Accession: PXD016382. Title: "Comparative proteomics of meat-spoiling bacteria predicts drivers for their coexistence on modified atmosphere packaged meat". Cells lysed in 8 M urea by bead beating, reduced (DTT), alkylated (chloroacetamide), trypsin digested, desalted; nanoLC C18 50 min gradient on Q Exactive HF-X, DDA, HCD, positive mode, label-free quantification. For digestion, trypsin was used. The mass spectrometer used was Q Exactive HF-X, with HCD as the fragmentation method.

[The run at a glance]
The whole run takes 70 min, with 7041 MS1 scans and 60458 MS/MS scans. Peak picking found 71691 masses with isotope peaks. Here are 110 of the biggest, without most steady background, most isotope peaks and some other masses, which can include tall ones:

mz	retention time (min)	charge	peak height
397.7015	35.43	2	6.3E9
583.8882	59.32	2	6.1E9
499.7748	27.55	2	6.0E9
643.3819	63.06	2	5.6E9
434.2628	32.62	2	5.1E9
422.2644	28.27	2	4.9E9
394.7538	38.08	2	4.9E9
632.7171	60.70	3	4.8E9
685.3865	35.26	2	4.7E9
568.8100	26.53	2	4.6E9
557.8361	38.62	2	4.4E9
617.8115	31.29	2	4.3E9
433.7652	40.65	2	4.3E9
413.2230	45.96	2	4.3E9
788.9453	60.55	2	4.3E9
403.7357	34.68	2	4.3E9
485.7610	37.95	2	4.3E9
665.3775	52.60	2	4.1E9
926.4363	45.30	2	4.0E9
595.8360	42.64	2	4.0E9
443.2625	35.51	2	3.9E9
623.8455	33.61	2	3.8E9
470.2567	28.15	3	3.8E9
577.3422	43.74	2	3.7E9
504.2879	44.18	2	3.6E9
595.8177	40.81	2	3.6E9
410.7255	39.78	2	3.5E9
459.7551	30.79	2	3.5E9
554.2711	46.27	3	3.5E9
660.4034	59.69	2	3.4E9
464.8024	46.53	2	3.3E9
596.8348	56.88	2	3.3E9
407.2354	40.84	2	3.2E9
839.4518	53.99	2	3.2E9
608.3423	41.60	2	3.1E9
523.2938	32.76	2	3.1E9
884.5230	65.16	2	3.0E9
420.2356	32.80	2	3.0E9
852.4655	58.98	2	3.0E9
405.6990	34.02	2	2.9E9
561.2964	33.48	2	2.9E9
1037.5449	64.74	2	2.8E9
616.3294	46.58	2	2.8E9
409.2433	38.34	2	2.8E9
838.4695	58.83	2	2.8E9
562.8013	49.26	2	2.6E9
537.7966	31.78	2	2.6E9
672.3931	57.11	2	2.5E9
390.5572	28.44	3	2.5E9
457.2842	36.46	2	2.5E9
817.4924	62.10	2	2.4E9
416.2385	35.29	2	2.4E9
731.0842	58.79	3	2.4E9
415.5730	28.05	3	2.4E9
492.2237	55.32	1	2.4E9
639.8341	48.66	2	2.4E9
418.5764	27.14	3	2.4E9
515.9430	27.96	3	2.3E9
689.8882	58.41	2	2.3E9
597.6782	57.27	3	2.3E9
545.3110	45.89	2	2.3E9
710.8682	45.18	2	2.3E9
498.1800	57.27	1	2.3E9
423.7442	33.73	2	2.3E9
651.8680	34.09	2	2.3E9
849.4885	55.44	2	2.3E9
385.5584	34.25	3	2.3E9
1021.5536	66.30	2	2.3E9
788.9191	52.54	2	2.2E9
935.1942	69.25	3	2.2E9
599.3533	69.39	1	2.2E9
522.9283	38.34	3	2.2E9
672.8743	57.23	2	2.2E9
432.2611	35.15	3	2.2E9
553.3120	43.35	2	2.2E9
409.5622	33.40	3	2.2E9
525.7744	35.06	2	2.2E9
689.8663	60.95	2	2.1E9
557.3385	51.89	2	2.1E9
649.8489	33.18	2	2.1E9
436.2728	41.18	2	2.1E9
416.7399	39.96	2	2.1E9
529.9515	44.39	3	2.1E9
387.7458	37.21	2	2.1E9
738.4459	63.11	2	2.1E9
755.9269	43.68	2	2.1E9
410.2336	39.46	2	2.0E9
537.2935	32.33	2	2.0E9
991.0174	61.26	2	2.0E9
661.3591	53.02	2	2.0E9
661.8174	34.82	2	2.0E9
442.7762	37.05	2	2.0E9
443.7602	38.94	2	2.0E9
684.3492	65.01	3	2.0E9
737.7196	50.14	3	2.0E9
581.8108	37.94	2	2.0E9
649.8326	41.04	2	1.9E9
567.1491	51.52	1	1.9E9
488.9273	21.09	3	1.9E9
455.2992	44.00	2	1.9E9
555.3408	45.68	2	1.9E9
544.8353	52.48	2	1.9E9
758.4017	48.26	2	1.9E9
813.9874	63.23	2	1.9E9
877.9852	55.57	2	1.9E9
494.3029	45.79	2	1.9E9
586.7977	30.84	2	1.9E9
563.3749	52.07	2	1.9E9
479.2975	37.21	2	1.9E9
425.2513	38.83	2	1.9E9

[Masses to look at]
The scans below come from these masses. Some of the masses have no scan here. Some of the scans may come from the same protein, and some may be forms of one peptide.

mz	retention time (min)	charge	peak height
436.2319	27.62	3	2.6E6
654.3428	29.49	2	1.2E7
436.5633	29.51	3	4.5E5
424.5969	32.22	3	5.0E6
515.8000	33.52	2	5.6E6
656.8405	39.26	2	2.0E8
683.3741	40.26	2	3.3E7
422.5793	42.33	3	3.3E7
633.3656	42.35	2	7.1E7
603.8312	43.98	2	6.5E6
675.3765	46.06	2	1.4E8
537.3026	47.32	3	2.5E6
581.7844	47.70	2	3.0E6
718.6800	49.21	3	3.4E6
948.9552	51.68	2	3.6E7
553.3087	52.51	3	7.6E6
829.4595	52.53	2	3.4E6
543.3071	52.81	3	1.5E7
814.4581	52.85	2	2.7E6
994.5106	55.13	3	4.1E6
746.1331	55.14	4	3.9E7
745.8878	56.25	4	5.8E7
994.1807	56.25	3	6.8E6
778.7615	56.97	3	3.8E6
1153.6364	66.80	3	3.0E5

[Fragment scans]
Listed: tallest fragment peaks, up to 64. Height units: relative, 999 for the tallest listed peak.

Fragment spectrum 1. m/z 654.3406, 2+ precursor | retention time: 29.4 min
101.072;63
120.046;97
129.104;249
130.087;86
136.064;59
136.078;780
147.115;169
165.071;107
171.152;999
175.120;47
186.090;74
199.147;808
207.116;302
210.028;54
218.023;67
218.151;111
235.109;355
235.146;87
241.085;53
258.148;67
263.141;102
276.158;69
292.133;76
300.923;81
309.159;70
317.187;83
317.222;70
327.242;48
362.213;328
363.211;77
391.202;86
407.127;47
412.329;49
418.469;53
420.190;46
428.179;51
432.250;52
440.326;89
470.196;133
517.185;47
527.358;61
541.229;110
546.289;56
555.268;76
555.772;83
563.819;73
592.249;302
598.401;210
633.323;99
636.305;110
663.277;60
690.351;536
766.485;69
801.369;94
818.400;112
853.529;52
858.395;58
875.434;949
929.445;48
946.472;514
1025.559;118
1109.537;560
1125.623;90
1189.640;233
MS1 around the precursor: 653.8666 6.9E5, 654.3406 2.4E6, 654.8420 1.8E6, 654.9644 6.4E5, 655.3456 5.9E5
First choice: VVYAGQGSNDVAK, probability 99%
Peak labels: 101.072 (immonium Q), 129.104 (y(1)-H2O), 130.087 (y(1)-NH3), 136.078 (immonium Y), 147.115 (y(1)), 171.152 (a(2)), 186.090 (int. GQ), 199.147 (b(2)), 207.116 (int. YA-CO), 218.151 (y(2)), 235.109 (int. YA), 235.146 (int. VY-CO), 263.141 (int. VY), 292.133 (int. YAG), 317.222 (y(3)), 362.213 (b(3)), 391.202 (int. VYAG), 420.190 (int. YAGQ), 432.250 (y(4)), 546.289 (y(5)), 555.268 (y(11)^2), 555.772 (y(11)^2+i), 633.323 (y(6)), 690.351 (y(7)), 875.434 (y(9)), 929.445 (y(10)-NH3), 946.472 (y(10)), 1109.537 (y(11))

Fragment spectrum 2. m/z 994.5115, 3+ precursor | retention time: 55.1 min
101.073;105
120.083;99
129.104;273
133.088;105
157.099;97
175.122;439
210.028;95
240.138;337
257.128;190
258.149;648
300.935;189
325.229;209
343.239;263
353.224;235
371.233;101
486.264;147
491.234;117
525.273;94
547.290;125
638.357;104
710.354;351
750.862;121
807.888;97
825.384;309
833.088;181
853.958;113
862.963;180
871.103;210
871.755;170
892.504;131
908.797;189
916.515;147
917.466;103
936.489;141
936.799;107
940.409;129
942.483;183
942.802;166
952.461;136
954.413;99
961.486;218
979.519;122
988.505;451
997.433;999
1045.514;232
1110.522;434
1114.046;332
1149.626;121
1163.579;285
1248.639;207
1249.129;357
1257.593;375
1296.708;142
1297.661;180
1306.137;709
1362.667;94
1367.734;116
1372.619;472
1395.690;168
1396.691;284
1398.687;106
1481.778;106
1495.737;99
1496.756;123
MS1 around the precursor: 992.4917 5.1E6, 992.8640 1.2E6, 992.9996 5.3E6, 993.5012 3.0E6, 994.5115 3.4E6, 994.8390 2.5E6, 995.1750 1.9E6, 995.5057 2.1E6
First choice: VGTLN(+0.98)GIVHSVAFANKDFLGDDYSAVDR, probability 98%
Peak labels: 120.083 (immonium F), 129.104 (a(2)), 157.099 (b(2)), 175.122 (y(1)), 240.138 (b(3)-H2O), 258.149 (b(3)), 343.239 (a(4)), 353.224 (b(4)-H2O), 371.233 (b(4)), 486.264 (b(5)), 525.273 (b(6)-H2O), 547.290 (y(5)), 638.357 (b(7)-H2O), 710.354 (y(6)), 750.862 (y(13)^2), 807.888 (y(14)^2), 825.384 (y(7)), 853.958 (b(17)-H2O^2), 862.963 (b(17)^2), 892.504 (b(9)), 908.797 (y(25)^3), 936.489 (b(18)^2), 940.409 (y(8)), 952.461 (y(17)^2), 961.486 (y(27)^3), 979.519 (b(10)), 988.505 (precursor-H2O^3), 997.433 (y(9)), 1045.514 (y(19)^2), 1110.522 (y(10)), 1114.046 (y(20)^2), 1149.626 (b(12)), 1163.579 (y(21)^2), 1248.639 (y(23)^2), 1257.593 (y(11)), 1296.708 (b(13)), 1306.137 (y(24)^2), 1362.667 (y(25)^2), 1367.734 (b(14)), 1372.619 (y(12)), 1395.690 (b(27)-NH3^2), 1481.778 (b(15))

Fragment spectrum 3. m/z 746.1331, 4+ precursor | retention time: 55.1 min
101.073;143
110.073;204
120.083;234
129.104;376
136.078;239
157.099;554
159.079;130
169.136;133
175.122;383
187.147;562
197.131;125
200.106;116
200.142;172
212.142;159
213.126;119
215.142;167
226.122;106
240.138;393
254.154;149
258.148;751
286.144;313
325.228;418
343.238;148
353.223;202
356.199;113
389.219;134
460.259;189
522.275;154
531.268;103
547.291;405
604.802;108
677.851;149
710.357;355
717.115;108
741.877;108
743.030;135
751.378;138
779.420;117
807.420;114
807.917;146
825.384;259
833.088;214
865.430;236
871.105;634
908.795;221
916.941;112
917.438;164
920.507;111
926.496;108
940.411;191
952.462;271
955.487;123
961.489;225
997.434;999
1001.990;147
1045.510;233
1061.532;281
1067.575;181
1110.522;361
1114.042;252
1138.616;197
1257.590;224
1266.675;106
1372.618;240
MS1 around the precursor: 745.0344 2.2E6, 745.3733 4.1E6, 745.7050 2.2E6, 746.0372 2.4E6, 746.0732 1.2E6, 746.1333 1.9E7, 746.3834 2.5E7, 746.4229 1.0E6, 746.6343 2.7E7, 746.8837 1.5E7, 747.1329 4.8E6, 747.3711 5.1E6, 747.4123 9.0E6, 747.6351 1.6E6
Same neutral mass as scan 2, at another charge and at about the same time. The peaks in common include scan 2's y(10), y(11), y(12), y(17)^2, y(19)^2, y(20)^2, y(25)^3 and y(27)^3.
First choice: VGTLN(+0.98)GIVHSVAFANKDFLGDDYSAVDR, probability 85% / VGTLNGIVHSVAFANKDFLGDDYSAVDR picked at isotope +1, probability 5%
Peak labels, taking the likeliest candidate: 110.073 (immonium H), 120.083 (immonium F), 129.104 (a(2)), 136.078 (immonium Y), 157.099 (b(2)), 159.079 (int. GT), 175.122 (y(1)), 187.147 (int. TL-CO), 197.131 (int. TL-H2O), 215.142 (int. TL), 240.138 (b(3)-H2O), 258.148 (b(3)), 286.144 (int. LN(+0.98)G), 353.223 (b(4)-H2O), 389.219 (y(3)), 460.259 (y(4)), 547.291 (y(5)), 710.357 (y(6)), 741.877 (precursor-NH3^4), 743.030 (y(20)^3), 825.384 (y(7)), 871.105 (y(24)^3), 908.795 (y(25)^3), 916.941 (y(16)^2), 917.438 (y(16)^2+i), 940.411 (y(8)), 952.462 (y(17)^2), 961.489 (y(27)^3), 997.434 (y(9)), 1001.990 (y(18)^2), 1045.510 (y(19)^2), 1110.522 (y(10)), 1114.042 (y(20)^2), 1257.590 (y(11)), 1372.618 (y(12))

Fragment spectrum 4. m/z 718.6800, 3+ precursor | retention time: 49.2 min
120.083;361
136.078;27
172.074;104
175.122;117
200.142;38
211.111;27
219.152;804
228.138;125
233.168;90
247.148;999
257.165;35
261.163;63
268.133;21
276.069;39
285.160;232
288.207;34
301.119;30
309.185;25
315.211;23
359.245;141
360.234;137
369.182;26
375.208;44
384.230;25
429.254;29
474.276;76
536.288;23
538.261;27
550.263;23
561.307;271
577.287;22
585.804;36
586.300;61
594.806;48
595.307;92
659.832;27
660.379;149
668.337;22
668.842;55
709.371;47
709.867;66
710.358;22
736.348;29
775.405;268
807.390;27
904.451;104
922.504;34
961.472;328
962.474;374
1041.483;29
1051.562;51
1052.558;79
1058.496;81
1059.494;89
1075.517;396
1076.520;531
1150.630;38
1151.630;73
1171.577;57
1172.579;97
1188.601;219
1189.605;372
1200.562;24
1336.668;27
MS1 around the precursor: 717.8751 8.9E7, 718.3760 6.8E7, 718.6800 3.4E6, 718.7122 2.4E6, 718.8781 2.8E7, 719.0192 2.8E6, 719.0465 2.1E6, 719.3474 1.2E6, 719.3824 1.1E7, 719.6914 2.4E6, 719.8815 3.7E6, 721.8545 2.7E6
First choice: C(+57.02)DVTSDEDITTAVTELKEK, probability 25%
Peak labels: 276.069 (b(2))

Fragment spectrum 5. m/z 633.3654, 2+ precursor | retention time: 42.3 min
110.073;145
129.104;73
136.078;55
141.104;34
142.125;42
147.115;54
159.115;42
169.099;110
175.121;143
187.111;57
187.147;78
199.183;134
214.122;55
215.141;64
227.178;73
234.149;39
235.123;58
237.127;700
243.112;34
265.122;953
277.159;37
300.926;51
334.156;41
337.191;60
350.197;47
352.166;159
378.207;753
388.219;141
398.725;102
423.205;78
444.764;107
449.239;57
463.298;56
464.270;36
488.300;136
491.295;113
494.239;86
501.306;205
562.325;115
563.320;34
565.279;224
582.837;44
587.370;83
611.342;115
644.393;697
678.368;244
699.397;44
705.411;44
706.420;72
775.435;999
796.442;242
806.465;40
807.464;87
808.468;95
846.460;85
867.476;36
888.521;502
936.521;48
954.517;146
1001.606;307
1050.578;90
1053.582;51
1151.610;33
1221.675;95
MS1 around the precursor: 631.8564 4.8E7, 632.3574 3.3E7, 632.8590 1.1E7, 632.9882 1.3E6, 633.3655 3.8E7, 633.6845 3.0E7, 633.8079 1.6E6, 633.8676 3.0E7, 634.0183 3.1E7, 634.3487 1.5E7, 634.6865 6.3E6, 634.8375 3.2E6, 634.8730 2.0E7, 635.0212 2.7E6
First choice: TYLIMGVANKR, probability 99%
Peak labels: 136.078 (immonium Y), 175.121 (y(1)), 199.183 (int. LI-CO), 227.178 (int. LI), 237.127 (a(2)), 265.122 (b(2)), 277.159 (int. YL), 378.207 (b(3)), 388.219 (y(7)^2), 444.764 (y(8)^2), 463.298 (a(4)), 488.300 (y(4)), 491.295 (b(4)), 501.306 (y(9)^2), 582.837 (y(10)^2), 587.370 (y(5)), 644.393 (y(6)), 775.435 (y(7)), 888.521 (y(8)), 1001.606 (y(9))
Probable co-eluting peptide: DVHAAAIPAVSAPHLGSASK [z=3] - 147.115 (y(1)), 234.149 (y(2)), 352.166 (b(3)), 423.205 (b(4)), 449.239 (y(5)), 494.239 (b(5)), 562.325 (y(6)), 565.279 (b(6)), 678.368 (b(7)), 796.442 (y(8)), 846.460 (b(9)), 867.476 (y(9)), 954.517 (y(10)), 1053.582 (y(11)), 1221.675 (y(13))

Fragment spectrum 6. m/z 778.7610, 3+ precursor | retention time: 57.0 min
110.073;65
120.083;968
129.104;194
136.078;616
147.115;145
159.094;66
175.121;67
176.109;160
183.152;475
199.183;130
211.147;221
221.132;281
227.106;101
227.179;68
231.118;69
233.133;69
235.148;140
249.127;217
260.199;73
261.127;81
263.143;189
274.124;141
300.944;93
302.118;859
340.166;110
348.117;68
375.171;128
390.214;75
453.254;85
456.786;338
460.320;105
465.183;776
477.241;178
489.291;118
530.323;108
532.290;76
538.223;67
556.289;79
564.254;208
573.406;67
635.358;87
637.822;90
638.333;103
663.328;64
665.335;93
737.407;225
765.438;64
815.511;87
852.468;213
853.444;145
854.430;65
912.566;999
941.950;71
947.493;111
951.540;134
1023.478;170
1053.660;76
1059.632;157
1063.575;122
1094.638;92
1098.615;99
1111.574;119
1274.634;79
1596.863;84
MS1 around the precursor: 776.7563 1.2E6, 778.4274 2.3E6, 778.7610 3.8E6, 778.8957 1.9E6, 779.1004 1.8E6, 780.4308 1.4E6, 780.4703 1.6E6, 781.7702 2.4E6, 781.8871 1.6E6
First choice: FTFNKVPYNYFPNQITVLK picked at isotope +1, probability 99%
Peak labels: 120.083 (immonium F), 129.104 (y(1)-H2O), 136.078 (immonium Y), 147.115 (y(1)), 221.132 (a(2)), 231.118 (b(2)-H2O), 233.133 (int. PY-CO), 249.127 (b(2)), 260.199 (y(2)), 261.127 (int. PY), 340.166 (int. PNQ), 375.171 (int. PYN), 453.254 (int. PNQI), 456.786 (y(8)^2), 460.320 (y(4)), 489.291 (int. FNKV), 530.323 (y(9)^2), 556.289 (b(9)^2), 573.406 (y(5)), 637.822 (b(10)^2), 638.333 (b(5)), 737.407 (b(6)), 815.511 (y(7)), 912.566 (y(8)), 1059.632 (y(9)), 1111.574 (b(9)), 1274.634 (b(10)), 1596.863 (y(13))

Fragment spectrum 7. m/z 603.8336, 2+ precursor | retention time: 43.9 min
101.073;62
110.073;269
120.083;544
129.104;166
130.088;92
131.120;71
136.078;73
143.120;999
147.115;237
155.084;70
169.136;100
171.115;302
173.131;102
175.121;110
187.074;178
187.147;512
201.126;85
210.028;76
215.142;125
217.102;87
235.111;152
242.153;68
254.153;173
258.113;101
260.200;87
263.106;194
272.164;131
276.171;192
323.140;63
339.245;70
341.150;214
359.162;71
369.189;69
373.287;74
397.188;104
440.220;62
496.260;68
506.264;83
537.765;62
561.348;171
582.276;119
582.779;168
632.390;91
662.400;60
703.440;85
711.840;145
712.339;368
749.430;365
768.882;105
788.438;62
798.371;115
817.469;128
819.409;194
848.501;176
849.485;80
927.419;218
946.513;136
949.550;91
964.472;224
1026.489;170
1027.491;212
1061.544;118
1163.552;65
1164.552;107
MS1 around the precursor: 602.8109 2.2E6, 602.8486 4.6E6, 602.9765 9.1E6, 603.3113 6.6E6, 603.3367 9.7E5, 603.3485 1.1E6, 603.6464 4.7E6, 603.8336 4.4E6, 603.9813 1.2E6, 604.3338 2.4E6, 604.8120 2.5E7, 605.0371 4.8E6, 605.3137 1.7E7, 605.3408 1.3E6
First choice: ADATVSTPFAVK, probability 99%
Peak labels: 120.083 (immonium F), 129.104 (y(1)-H2O), 130.088 (y(1)-NH3), 147.115 (y(1)), 187.074 (b(2)), 258.113 (b(3)), 341.150 (b(4)-H2O), 359.162 (b(4)), 440.220 (b(5)-H2O), 561.348 (y(5)), 662.400 (y(6)), 749.430 (y(7)), 848.501 (y(8)), 949.550 (y(9))
Probable co-eluting peptide: GITISTAHVEYETETR [z=3] - 171.115 (b(2)), 175.121 (y(1)), 272.164 (b(3)), 276.171 (y(2)), 506.264 (y(4)), 798.371 (y(6)), 927.419 (y(7)), 1026.489 (y(8)), 1163.552 (y(9))

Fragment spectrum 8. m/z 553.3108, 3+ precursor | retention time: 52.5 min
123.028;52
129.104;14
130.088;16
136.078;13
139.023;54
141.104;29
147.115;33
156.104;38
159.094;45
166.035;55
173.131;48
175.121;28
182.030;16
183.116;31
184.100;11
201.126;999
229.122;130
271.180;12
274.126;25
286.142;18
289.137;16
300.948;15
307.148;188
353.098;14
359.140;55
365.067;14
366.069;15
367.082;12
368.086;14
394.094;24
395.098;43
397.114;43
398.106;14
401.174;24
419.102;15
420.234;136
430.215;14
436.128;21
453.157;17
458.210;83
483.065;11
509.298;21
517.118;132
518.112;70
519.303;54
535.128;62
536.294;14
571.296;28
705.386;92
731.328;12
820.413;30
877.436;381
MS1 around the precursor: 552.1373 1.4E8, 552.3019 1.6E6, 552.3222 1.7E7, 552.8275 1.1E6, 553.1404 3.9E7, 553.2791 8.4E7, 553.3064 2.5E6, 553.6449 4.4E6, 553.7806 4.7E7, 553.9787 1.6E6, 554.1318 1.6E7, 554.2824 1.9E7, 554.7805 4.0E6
First choice: SIAWGIAQELDKAGAK, probability 60%
Peak labels: 129.104 (y(1)-H2O), 130.088 (y(1)-NH3), 147.115 (y(1)), 159.094 (immonium W), 173.131 (a(2)), 183.116 (b(2)-H2O), 201.126 (b(2))

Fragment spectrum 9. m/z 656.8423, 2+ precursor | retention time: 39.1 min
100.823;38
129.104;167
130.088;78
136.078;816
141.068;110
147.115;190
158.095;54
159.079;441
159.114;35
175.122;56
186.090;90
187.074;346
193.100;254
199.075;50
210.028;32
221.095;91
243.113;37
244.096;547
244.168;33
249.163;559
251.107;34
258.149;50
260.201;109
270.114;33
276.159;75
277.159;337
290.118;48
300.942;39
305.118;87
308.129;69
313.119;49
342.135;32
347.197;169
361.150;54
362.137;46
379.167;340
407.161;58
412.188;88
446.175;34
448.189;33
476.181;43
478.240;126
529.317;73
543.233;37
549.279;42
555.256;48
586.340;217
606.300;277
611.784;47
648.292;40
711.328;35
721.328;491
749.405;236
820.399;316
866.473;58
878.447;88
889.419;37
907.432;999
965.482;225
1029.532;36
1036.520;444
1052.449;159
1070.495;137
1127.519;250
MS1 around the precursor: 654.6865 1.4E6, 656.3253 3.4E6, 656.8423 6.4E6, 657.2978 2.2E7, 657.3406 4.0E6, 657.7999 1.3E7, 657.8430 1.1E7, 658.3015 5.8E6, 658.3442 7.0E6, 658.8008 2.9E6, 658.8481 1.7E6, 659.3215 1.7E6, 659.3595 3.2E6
First choice: YLASEYGPTGVR, probability 99%
Peak labels: 136.078 (immonium Y), 158.095 (y(1)-NH3), 175.122 (y(1)), 249.163 (a(2)), 258.149 (int. TGV), 277.159 (b(2)), 529.317 (y(5)), 586.340 (y(6)), 749.405 (y(7)), 878.447 (y(8)), 965.482 (y(9)), 1036.520 (y(10))

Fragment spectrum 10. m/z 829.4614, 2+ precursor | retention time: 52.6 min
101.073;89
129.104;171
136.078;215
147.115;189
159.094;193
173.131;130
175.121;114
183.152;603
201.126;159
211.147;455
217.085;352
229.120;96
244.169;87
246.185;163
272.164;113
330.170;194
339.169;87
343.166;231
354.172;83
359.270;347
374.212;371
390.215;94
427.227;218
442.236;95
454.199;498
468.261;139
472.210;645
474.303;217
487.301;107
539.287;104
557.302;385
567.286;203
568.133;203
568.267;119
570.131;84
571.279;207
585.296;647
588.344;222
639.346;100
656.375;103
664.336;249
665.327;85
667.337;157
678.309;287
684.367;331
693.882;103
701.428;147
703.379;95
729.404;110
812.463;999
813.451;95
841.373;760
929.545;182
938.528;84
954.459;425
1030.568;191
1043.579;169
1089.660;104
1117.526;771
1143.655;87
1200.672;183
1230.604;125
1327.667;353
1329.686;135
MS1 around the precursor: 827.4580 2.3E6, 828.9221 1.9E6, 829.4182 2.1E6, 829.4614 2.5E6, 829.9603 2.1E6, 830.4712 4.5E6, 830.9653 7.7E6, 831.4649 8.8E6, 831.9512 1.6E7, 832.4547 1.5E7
First choice: SIAWGIAQELDKAGAK, probability 90%
Peak labels: 101.073 (immonium Q), 129.104 (y(1)-H2O), 147.115 (y(1)), 159.094 (immonium W), 173.131 (a(2)), 201.126 (b(2)), 244.169 (a(3)), 272.164 (b(3)), 693.882 (y(13)^2), 729.404 (y(14)^2), 813.451 (y(8)-H2O), 1030.568 (y(10)), 1143.655 (y(11)), 1200.672 (y(12))

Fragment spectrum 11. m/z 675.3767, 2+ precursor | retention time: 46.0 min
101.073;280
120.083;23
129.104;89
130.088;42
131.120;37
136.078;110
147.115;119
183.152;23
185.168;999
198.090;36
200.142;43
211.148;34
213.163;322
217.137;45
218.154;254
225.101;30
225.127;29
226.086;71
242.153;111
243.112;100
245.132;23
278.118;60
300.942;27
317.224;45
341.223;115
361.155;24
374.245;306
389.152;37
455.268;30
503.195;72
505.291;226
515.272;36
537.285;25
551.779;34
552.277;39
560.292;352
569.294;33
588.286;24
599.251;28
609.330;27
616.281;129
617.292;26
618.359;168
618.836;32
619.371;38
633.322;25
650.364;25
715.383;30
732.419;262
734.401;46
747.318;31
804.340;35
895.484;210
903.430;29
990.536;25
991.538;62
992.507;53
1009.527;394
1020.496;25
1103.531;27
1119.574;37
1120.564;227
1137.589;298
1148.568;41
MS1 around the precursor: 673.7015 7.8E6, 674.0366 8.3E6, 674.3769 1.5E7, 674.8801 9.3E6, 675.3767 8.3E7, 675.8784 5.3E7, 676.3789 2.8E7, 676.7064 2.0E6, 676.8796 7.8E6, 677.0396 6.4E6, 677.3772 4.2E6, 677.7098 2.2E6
First choice: VIQNYNLMGVAK, probability 99%
Peak labels: 101.073 (immonium Q), 129.104 (y(1)-H2O), 130.088 (y(1)-NH3), 136.078 (immonium Y), 147.115 (y(1)), 185.168 (a(2)), 200.142 (y(2)-H2O), 213.163 (b(2)), 218.154 (y(2)), 242.153 (int. IQ), 243.112 (int. QN), 278.118 (int. NY), 317.224 (y(3)), 341.223 (b(3)), 374.245 (y(4)), 455.268 (b(4)), 505.291 (y(5)), 569.294 (y(10)^2), 732.419 (y(7)), 895.484 (y(8)), 992.507 (y(9)-NH3), 1009.527 (y(9)), 1120.564 (y(10)-NH3), 1137.589 (y(10))

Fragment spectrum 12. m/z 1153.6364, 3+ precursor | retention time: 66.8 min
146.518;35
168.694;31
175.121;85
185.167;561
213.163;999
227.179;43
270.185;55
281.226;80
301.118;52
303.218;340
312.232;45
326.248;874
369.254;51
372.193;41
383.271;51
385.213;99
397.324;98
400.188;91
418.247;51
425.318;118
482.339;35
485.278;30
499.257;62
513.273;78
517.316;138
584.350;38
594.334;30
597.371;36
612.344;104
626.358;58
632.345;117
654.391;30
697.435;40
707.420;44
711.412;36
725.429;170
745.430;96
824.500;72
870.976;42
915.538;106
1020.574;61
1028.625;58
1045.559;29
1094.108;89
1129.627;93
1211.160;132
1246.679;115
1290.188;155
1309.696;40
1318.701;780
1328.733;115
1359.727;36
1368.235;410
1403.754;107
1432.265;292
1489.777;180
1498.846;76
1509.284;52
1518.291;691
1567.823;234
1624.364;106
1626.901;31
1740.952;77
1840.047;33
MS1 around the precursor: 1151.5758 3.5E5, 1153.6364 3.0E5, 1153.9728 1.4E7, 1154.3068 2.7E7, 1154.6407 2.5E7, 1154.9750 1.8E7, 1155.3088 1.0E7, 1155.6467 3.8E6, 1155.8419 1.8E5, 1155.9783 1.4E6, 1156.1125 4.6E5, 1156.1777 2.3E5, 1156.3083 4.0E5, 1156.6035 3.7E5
First choice: VIQNYNLMGVAKAALESSVRYLASEYGPTGVR picked at isotope +2, probability 30%
Peak labels: 175.121 (y(1)), 185.167 (a(2)), 213.163 (b(2)), 385.213 (int. AALE), 1211.160 (b(22)^2), 1246.679 (b(23)^2), 1290.188 (b(24)^2), 1567.823 (y(14))

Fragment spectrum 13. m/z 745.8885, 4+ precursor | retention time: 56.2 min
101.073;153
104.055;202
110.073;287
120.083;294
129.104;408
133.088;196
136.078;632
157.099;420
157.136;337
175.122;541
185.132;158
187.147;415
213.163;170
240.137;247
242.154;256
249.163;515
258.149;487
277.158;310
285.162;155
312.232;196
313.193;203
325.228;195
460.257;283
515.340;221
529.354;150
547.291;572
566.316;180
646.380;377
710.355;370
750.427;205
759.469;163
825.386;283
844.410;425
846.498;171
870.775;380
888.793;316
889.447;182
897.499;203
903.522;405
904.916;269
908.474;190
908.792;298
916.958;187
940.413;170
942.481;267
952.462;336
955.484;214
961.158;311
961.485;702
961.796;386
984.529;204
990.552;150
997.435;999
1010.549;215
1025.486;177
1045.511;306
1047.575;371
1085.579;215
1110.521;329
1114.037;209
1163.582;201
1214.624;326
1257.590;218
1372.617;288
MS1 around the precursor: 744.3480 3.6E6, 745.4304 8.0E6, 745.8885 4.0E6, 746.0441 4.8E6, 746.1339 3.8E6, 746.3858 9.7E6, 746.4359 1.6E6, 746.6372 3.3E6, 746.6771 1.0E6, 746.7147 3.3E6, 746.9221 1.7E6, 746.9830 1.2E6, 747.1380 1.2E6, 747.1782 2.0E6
Compared with scan 3, this peptide measures about 0.98 Da lighter. Shared peaks include that scan's y(8), y(9), y(10), y(11), y(12), y(17)^2, y(19)^2 and y(20)^2. Shifted by that mass, divided by the ion's charge: scan 3's y(24)^3 to 870.775, y(25)^3 to 908.474, y(27)^3 to 961.158.
First choice: VGTLNGIVHSVAFANKDFLGDDYSAVDR, probability 99%
Peak labels: 110.073 (immonium H), 120.083 (immonium F), 129.104 (a(2)), 136.078 (immonium Y), 157.099 (b(2)), 175.122 (y(1)), 213.163 (int. IV), 240.137 (b(3)-H2O), 258.149 (b(3)), 460.257 (y(4)), 547.291 (y(5)), 566.316 (b(12)-NH3^2), 710.355 (y(6)), 825.386 (y(7)), 870.775 (y(24)^3), 908.474 (y(25)^3), 940.413 (y(8)), 952.462 (y(17)^2), 961.158 (y(27)^3), 961.485 (y(27)^3+i), 997.435 (y(9)), 1045.511 (y(19)^2), 1110.521 (y(10)), 1114.037 (y(20)^2), 1163.582 (y(21)^2), 1257.590 (y(11)), 1372.617 (y(12))

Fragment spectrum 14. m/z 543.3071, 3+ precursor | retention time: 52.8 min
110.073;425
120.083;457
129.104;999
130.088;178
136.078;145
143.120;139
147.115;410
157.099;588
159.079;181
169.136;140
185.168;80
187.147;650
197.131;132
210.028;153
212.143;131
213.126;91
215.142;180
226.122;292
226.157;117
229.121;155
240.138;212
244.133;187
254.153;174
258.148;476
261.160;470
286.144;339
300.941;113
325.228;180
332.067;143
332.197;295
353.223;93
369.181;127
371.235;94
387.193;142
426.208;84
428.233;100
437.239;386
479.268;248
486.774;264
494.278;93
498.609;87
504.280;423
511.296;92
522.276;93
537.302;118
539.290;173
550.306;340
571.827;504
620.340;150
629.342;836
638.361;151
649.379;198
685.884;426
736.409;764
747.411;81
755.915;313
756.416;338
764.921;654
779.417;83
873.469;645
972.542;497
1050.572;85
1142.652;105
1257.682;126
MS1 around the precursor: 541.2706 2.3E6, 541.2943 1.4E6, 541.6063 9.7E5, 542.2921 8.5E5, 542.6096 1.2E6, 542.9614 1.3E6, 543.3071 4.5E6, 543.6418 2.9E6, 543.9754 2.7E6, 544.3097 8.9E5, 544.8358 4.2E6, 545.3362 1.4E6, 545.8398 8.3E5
Compared with scan 3, the neutral mass is about 1353.60 Da lighter. Shared peaks include that scan's b(2) and b(3). Shifted by that mass, divided by the ion's charge: scan 3's y(16)^2 to 240.138 (y(4)^2 here), y(20)^2 to 437.239 (y(8)^2 here).
First choice: VGTLN(+0.98)GIVHSVAFANK, probability 99%
Peak labels: 110.073 (immonium H), 120.083 (immonium F), 129.104 (a(2)), 130.088 (y(1)-NH3), 147.115 (y(1)), 157.099 (b(2)), 159.079 (int. GT), 187.147 (int. TL-CO), 197.131 (int. TL-H2O), 215.142 (int. TL), 229.121 (int. LN(+0.98)), 240.138 (y(4)^2), 244.133 (y(2)-NH3), 258.148 (b(3)), 261.160 (y(2)), 286.144 (int. LN(+0.98)G), 332.197 (y(3)), 353.223 (b(4)-H2O), 371.235 (b(4)), 387.193 (int. GTLN(+0.98)), 428.233 (y(8)-H2O^2), 437.239 (y(8)^2), 479.268 (y(4)), 486.774 (y(9)^2), 537.302 (precursor-H2O^3), 550.306 (y(5)), 571.827 (y(11)^2), 620.340 (y(12)-H2O^2), 629.342 (y(12)^2), 638.361 (b(7)-H2O), 649.379 (y(6)), 685.884 (y(13)^2), 736.409 (y(7)), 755.915 (y(15)-H2O^2), 756.416 (y(15)-H2O^2+i), 764.921 (y(15)^2), 873.469 (y(8)), 972.542 (y(9)), 1142.652 (y(11)), 1257.682 (y(12))

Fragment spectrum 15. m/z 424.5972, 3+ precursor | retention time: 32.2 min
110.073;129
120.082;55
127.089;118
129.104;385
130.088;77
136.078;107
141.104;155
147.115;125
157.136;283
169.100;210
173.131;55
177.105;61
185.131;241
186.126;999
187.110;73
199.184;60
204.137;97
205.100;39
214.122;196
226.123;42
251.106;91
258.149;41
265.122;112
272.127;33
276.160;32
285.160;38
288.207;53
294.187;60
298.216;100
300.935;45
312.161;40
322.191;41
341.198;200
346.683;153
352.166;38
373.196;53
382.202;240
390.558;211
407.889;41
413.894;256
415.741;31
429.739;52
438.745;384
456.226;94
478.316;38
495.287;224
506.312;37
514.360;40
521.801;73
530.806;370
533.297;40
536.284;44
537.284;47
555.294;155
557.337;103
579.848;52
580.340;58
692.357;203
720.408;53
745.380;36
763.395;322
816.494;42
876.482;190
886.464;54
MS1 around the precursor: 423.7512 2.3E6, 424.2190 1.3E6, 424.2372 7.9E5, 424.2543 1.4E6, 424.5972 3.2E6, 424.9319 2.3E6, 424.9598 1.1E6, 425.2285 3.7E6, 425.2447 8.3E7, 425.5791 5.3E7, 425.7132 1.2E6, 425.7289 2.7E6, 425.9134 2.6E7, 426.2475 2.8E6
First choice: LKDVGLIKEEK, probability 85%
Peak labels: 129.104 (y(1)-H2O), 130.088 (y(1)-NH3), 147.115 (y(1)), 258.149 (y(2)-H2O), 276.160 (y(2)), 533.297 (y(4)), 579.848 (y(10)^2), 816.494 (y(7))
Probable co-eluting peptide: NVAIIAHVDHGK [z=3] - 204.137 (y(2)), 214.122 (b(2)), 285.160 (b(3)), 341.198 (y(3)), 456.226 (y(4)), 555.294 (y(5)), 692.357 (y(6)), 763.395 (y(7)), 876.482 (y(8))

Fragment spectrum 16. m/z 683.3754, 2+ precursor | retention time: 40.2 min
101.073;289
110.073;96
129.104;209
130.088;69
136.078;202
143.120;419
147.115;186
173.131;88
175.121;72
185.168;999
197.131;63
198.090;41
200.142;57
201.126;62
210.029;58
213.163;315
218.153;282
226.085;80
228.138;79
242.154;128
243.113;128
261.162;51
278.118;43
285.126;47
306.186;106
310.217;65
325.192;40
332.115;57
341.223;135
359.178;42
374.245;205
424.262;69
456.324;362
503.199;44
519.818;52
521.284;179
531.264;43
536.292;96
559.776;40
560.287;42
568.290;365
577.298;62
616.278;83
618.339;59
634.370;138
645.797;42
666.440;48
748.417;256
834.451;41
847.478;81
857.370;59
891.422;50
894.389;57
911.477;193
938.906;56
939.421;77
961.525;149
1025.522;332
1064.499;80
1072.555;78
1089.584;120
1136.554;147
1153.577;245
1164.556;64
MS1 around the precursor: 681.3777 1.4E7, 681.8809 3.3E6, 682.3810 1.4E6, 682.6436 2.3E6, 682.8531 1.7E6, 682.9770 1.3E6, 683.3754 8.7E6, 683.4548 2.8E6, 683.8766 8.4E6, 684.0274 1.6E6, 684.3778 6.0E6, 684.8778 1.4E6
Against scan 11, this peptide measures about 16.00 Da heavier. The peaks in common include that scan's b(2), b(3), y(1), y(2) and y(4). Moved by the same mass: scan 11's y(5) to 521.284, y(7) to 748.417, y(8) to 911.477, y(9) to 1025.522, y(10) to 1153.577.
First choice: VIQNYNLM(+15.99)GVAK, probability 99%
Peak labels: 101.073 (immonium Q), 129.104 (y(1)-H2O), 130.088 (y(1)-NH3), 136.078 (immonium Y), 147.115 (y(1)), 185.168 (a(2)), 200.142 (y(2)-H2O), 201.126 (y(2)-NH3), 213.163 (b(2)), 218.153 (y(2)), 228.138 (int. NL), 242.154 (int. IQ), 243.113 (int. QN), 278.118 (int. NY), 341.223 (b(3)), 374.245 (y(4)), 521.284 (y(5)), 577.298 (y(10)^2), 618.339 (b(5)), 634.370 (y(6)), 748.417 (y(7)), 847.478 (y(8)-CH4SO), 911.477 (y(8)), 961.525 (y(9)-CH4SO), 1025.522 (y(9)), 1089.584 (y(10)-CH4SO), 1136.554 (y(10)-NH3), 1153.577 (y(10))

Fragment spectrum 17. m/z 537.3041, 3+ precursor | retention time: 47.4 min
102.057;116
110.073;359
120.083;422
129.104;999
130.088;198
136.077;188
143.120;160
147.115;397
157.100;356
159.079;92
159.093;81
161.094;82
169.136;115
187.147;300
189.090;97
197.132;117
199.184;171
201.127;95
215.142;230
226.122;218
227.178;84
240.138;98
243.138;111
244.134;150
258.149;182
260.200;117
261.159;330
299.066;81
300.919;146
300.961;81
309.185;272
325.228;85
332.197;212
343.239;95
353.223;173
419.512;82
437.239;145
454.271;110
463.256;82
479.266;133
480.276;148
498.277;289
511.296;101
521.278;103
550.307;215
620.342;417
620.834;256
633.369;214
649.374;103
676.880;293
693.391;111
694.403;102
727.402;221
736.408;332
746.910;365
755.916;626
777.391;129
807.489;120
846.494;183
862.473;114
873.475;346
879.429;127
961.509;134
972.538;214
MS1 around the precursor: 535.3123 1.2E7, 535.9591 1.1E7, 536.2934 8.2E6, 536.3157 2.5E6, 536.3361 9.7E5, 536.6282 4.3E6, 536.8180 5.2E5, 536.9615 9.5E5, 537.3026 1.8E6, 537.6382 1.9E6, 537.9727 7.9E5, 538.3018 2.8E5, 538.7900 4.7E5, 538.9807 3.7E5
Compared with scan 14, this peptide measures about 18.01 Da lighter. Recurring here: scan 14's y(4), y(4)^2, y(5), y(6), y(7), y(8), y(8)^2 and y(9). Moved by the same mass, divided by the ion's charge: that scan's y(13)^2 to 676.880, y(15)^2 to 755.916.
First choice: VGTLN(-17.03)GIVHSVAFANK, probability 70%
Peak labels: 110.073 (immonium H), 120.083 (immonium F), 129.104 (a(2)), 130.088 (y(1)-NH3), 147.115 (y(1)), 157.100 (b(2)), 159.079 (int. GT), 187.147 (int. TL-CO), 197.132 (int. TL-H2O), 215.142 (int. TL), 240.138 (y(4)^2), 244.134 (y(2)-NH3), 258.149 (b(3)), 261.159 (y(2)), 332.197 (y(3)), 353.223 (b(4)-H2O), 437.239 (y(8)^2), 479.266 (y(4)), 550.307 (y(5)), 620.342 (b(7)-H2O), 649.374 (y(6)), 676.880 (y(13)^2), 727.402 (y(14)^2), 736.408 (y(7)), 746.910 (y(15)-H2O^2), 755.916 (y(15)^2), 873.475 (y(8)), 972.538 (y(9))

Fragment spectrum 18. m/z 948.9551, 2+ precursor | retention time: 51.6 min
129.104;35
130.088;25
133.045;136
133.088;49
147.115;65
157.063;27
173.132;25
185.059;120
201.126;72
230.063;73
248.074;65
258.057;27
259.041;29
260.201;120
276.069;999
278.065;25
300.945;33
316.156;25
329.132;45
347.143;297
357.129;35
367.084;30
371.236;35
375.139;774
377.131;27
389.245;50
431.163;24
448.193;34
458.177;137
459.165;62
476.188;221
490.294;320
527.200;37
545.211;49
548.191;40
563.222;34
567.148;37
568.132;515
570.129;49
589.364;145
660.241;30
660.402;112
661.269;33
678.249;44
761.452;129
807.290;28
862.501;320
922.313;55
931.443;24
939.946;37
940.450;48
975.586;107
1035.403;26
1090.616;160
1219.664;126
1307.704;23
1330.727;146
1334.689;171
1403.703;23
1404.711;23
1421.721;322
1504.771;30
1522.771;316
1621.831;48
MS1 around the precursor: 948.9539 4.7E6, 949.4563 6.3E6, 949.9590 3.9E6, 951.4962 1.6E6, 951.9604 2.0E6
First choice: C(+57.02)DVTSDEDITTAVTELK, probability 99%
Peak labels: 129.104 (y(1)-H2O), 130.088 (y(1)-NH3), 133.045 (a(1)), 147.115 (y(1)), 173.132 (int. VT-CO), 201.126 (int. VT), 248.074 (a(2)), 258.057 (b(2)-H2O), 260.201 (y(2)), 276.069 (b(2)), 316.156 (int. DVT), 347.143 (a(3)), 357.129 (b(3)-H2O), 371.236 (y(3)-H2O), 375.139 (b(3)), 389.245 (y(3)), 448.193 (a(4)), 458.177 (b(4)-H2O), 476.188 (b(4)), 490.294 (y(4)), 545.211 (b(5)-H2O), 563.222 (b(5)), 589.364 (y(5)), 660.241 (b(6)-H2O), 660.402 (y(6)), 678.249 (b(6)), 761.452 (y(7)), 807.290 (b(7)), 862.501 (y(8)), 939.946 (precursor-H2O^2), 940.450 (precursor-NH3^2), 975.586 (y(9)), 1035.403 (b(9)), 1090.616 (y(10)), 1219.664 (y(11)), 1334.689 (y(12)), 1403.703 (y(13)-H2O), 1404.711 (y(13)-H2O+i), 1421.721 (y(13)), 1504.771 (y(14)-H2O), 1522.771 (y(14)), 1621.831 (y(15))

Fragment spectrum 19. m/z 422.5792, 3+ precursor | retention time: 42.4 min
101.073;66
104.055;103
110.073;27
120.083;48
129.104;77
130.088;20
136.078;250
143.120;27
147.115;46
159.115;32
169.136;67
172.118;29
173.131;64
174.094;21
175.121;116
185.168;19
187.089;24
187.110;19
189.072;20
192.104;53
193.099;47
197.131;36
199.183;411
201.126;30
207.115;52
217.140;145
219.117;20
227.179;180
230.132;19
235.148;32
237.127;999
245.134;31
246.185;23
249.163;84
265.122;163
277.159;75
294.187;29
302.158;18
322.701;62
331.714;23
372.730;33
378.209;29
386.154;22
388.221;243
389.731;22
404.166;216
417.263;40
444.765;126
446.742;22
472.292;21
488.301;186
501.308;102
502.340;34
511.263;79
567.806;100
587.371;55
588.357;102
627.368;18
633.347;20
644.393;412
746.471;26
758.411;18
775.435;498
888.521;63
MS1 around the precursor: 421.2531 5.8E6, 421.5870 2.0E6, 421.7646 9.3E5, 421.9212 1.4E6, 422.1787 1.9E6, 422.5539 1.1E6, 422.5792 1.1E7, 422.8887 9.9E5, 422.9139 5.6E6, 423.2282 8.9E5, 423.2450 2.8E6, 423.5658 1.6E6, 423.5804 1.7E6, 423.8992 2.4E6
The same neutral mass as scan 5, in a different charge state and at about the same time. The peaks in common include that scan's y(4), y(5), y(6), y(7), y(7)^2, y(8), y(8)^2 and y(9)^2.
First choice: TYLIMGVANKR, probability 99%
Peak labels: 104.055 (immonium M), 136.078 (immonium Y), 175.121 (y(1)), 189.072 (int. MG), 199.183 (int. LI-CO), 217.140 (int. IM-CO), 227.179 (int. LI), 237.127 (a(2)), 245.134 (int. IM), 249.163 (int. YL-CO), 265.122 (b(2)), 277.159 (int. YL), 294.187 (y(5)^2), 302.158 (int. IMG), 322.701 (y(6)^2), 378.209 (b(3)), 388.221 (y(7)^2), 417.263 (y(3)), 444.765 (y(8)^2), 488.301 (y(4)), 501.308 (y(9)^2), 587.371 (y(5)), 627.368 (y(6)-NH3), 644.393 (y(6)), 758.411 (y(7)-NH3), 775.435 (y(7)), 888.521 (y(8))

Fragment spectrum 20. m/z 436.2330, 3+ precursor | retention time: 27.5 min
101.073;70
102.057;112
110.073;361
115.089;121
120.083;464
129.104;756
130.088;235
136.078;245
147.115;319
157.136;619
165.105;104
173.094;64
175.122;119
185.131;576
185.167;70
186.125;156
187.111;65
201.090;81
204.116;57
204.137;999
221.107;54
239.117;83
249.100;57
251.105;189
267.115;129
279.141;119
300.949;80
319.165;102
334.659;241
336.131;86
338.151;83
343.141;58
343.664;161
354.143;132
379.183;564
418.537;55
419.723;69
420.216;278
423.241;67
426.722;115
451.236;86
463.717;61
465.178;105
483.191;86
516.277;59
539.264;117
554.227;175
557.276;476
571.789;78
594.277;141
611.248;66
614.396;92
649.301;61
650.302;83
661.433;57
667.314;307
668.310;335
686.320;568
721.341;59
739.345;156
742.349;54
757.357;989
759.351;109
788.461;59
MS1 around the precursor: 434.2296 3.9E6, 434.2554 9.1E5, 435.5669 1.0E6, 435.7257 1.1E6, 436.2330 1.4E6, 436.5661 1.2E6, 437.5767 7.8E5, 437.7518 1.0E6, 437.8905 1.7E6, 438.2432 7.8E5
First choice: FQNESSPIKEK, probability 35% / KTKDEVSEWGK, probability 5%
Peak labels, taking the likeliest candidate: 120.083 (immonium F), 130.088 (y(1)-NH3), 147.115 (y(1)), 516.277 (y(9)^2), 571.789 (y(10)-NH3^2), 614.396 (y(5)), 788.461 (y(7))

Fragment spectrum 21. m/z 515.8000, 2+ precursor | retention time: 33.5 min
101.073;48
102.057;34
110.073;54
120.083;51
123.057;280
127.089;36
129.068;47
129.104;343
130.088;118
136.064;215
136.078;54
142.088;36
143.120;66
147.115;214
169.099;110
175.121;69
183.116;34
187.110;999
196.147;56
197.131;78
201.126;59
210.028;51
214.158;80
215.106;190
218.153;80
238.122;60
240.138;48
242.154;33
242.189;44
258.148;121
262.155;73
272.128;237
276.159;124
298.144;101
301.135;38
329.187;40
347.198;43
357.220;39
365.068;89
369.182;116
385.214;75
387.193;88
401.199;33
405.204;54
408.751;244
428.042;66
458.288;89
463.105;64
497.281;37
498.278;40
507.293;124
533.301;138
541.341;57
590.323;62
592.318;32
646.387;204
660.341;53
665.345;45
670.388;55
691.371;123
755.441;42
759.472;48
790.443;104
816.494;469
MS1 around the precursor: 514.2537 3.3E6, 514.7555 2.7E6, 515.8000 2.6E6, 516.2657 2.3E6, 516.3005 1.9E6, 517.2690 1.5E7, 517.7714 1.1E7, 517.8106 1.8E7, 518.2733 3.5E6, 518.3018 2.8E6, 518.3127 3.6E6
Relative to scan 15, this peptide measures about 241.18 Da lighter. The peaks in common include scan 15's y(1), y(2), y(4) and y(7).
First choice: DVGLIKEEK, probability 99%
Peak labels: 102.057 (immonium E), 129.104 (y(1)-H2O), 130.088 (y(1)-NH3), 147.115 (y(1)), 187.110 (a(2)), 215.106 (b(2)), 242.189 (int. IK), 258.148 (y(2)-H2O), 272.128 (b(3)), 276.159 (y(2)), 357.220 (a(4)), 385.214 (b(4)), 387.193 (y(3)-H2O), 405.204 (y(3)), 408.751 (y(7)^2), 458.288 (y(8)^2), 533.301 (y(4)), 646.387 (y(5)), 755.441 (b(7)), 759.472 (y(6)), 816.494 (y(7))

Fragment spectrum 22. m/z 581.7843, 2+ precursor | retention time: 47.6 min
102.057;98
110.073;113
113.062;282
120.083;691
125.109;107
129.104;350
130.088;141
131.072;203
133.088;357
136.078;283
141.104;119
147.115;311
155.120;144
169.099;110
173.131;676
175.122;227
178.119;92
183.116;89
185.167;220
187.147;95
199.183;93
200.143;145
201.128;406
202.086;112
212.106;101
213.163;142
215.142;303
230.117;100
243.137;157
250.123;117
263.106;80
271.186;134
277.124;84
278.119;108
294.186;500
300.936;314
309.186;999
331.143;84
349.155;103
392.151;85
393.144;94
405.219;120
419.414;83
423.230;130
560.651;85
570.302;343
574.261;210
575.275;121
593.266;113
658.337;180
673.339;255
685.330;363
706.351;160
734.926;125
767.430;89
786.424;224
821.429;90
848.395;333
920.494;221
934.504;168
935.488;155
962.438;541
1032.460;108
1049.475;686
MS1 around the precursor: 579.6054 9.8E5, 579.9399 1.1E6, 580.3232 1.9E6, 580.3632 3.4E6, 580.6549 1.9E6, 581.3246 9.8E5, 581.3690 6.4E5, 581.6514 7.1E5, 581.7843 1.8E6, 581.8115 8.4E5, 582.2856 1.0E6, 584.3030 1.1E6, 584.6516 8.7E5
First choice: LSNYDFEFK, probability 99%
Peak labels: 102.057 (immonium E), 120.083 (immonium F), 129.104 (y(1)-H2O), 130.088 (y(1)-NH3), 136.078 (immonium Y), 147.115 (y(1)), 173.131 (a(2)), 183.116 (b(2)-H2O), 201.128 (b(2)), 294.186 (y(2)), 392.151 (int. DFE), 393.144 (int. NYD), 405.219 (y(3)-H2O), 423.230 (y(3)), 570.302 (y(4)), 593.266 (b(5)), 685.330 (y(5)), 848.395 (y(6)), 962.438 (y(7)), 1049.475 (y(8))

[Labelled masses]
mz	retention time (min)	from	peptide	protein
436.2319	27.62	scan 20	FQNESSPIKEK (only a guess)	tcyK, if the peptide is right
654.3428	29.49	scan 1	VVYAGQGSNDVAK	tcyK
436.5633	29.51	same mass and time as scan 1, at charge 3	VVYAGQGSNDVAK	tcyK
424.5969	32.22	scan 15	LKDVGLIKEEK	aseR
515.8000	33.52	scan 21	DVGLIKEEK	aseR
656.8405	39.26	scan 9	YLASEYGPTGVR	fabI
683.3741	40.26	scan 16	VIQNYNLM(+15.99)GVAK	fabI
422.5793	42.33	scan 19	TYLIMGVANKR	fabI
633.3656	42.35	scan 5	TYLIMGVANKR	fabI
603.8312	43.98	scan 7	ADATVSTPFAVK	tcyK
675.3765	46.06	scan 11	VIQNYNLMGVAK	fabI
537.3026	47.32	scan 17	VGTLN(-17.03)GIVHSVAFANK (uncertain)	fabI, if the peptide is right
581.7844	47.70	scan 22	LSNYDFEFK	tcyK
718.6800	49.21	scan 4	C(+57.02)DVTSDEDITTAVTELKEK (only a guess)	fabI, if the peptide is right
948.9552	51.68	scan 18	C(+57.02)DVTSDEDITTAVTELK	fabI
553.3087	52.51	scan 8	SIAWGIAQELDKAGAK (uncertain)	fabI, if the peptide is right
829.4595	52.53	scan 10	SIAWGIAQELDKAGAK	fabI
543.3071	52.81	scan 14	VGTLN(+0.98)GIVHSVAFANK	fabI
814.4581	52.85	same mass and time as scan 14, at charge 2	VGTLN(+0.98)GIVHSVAFANK	fabI
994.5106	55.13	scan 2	VGTLN(+0.98)GIVHSVAFANKDFLGDDYSAVDR	fabI
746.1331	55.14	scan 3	VGTLN(+0.98)GIVHSVAFANKDFLGDDYSAVDR	fabI
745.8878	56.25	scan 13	VGTLNGIVHSVAFANKDFLGDDYSAVDR	fabI
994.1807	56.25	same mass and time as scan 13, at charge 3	VGTLNGIVHSVAFANKDFLGDDYSAVDR	fabI
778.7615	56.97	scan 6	FTFNKVPYNYFPNQITVLK picked at isotope +1	tcyK
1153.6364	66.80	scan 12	VIQNYNLMGVAKAALESSVRYLASEYGPTGVR picked at isotope +2 (only a guess)	fabI, if the peptide is right

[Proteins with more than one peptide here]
- Scans 1, 6, 7 and 22: 4 peptides of Amino acid ABC transporter substrate-binding protein (tcyK, A0A1D2LNT2). These scans cover residues 71-79, 112-130, 171-183 and 190-201 of its 270 residues. Scan 20 may belong here too.
- Scans 2, 3, 5, 9, 10, 11, 13, 14, 16, 18 and 19: 7 peptides of Enoyl-[acyl-carrier-protein] reductase [NADH] (fabI, A0A1D2KV25). These scans cover residues 9-35, 68-84, 87-114, 158-169 and 178-189 of its 262 residues. Scans 4, 8, 12 and 17 may belong here too.
- Scans 15 and 21: 2 peptides of ArsR family transcriptional regulator (aseR, A0A1D2K6X7). These scans cover residues 58-68 of its 117 residues.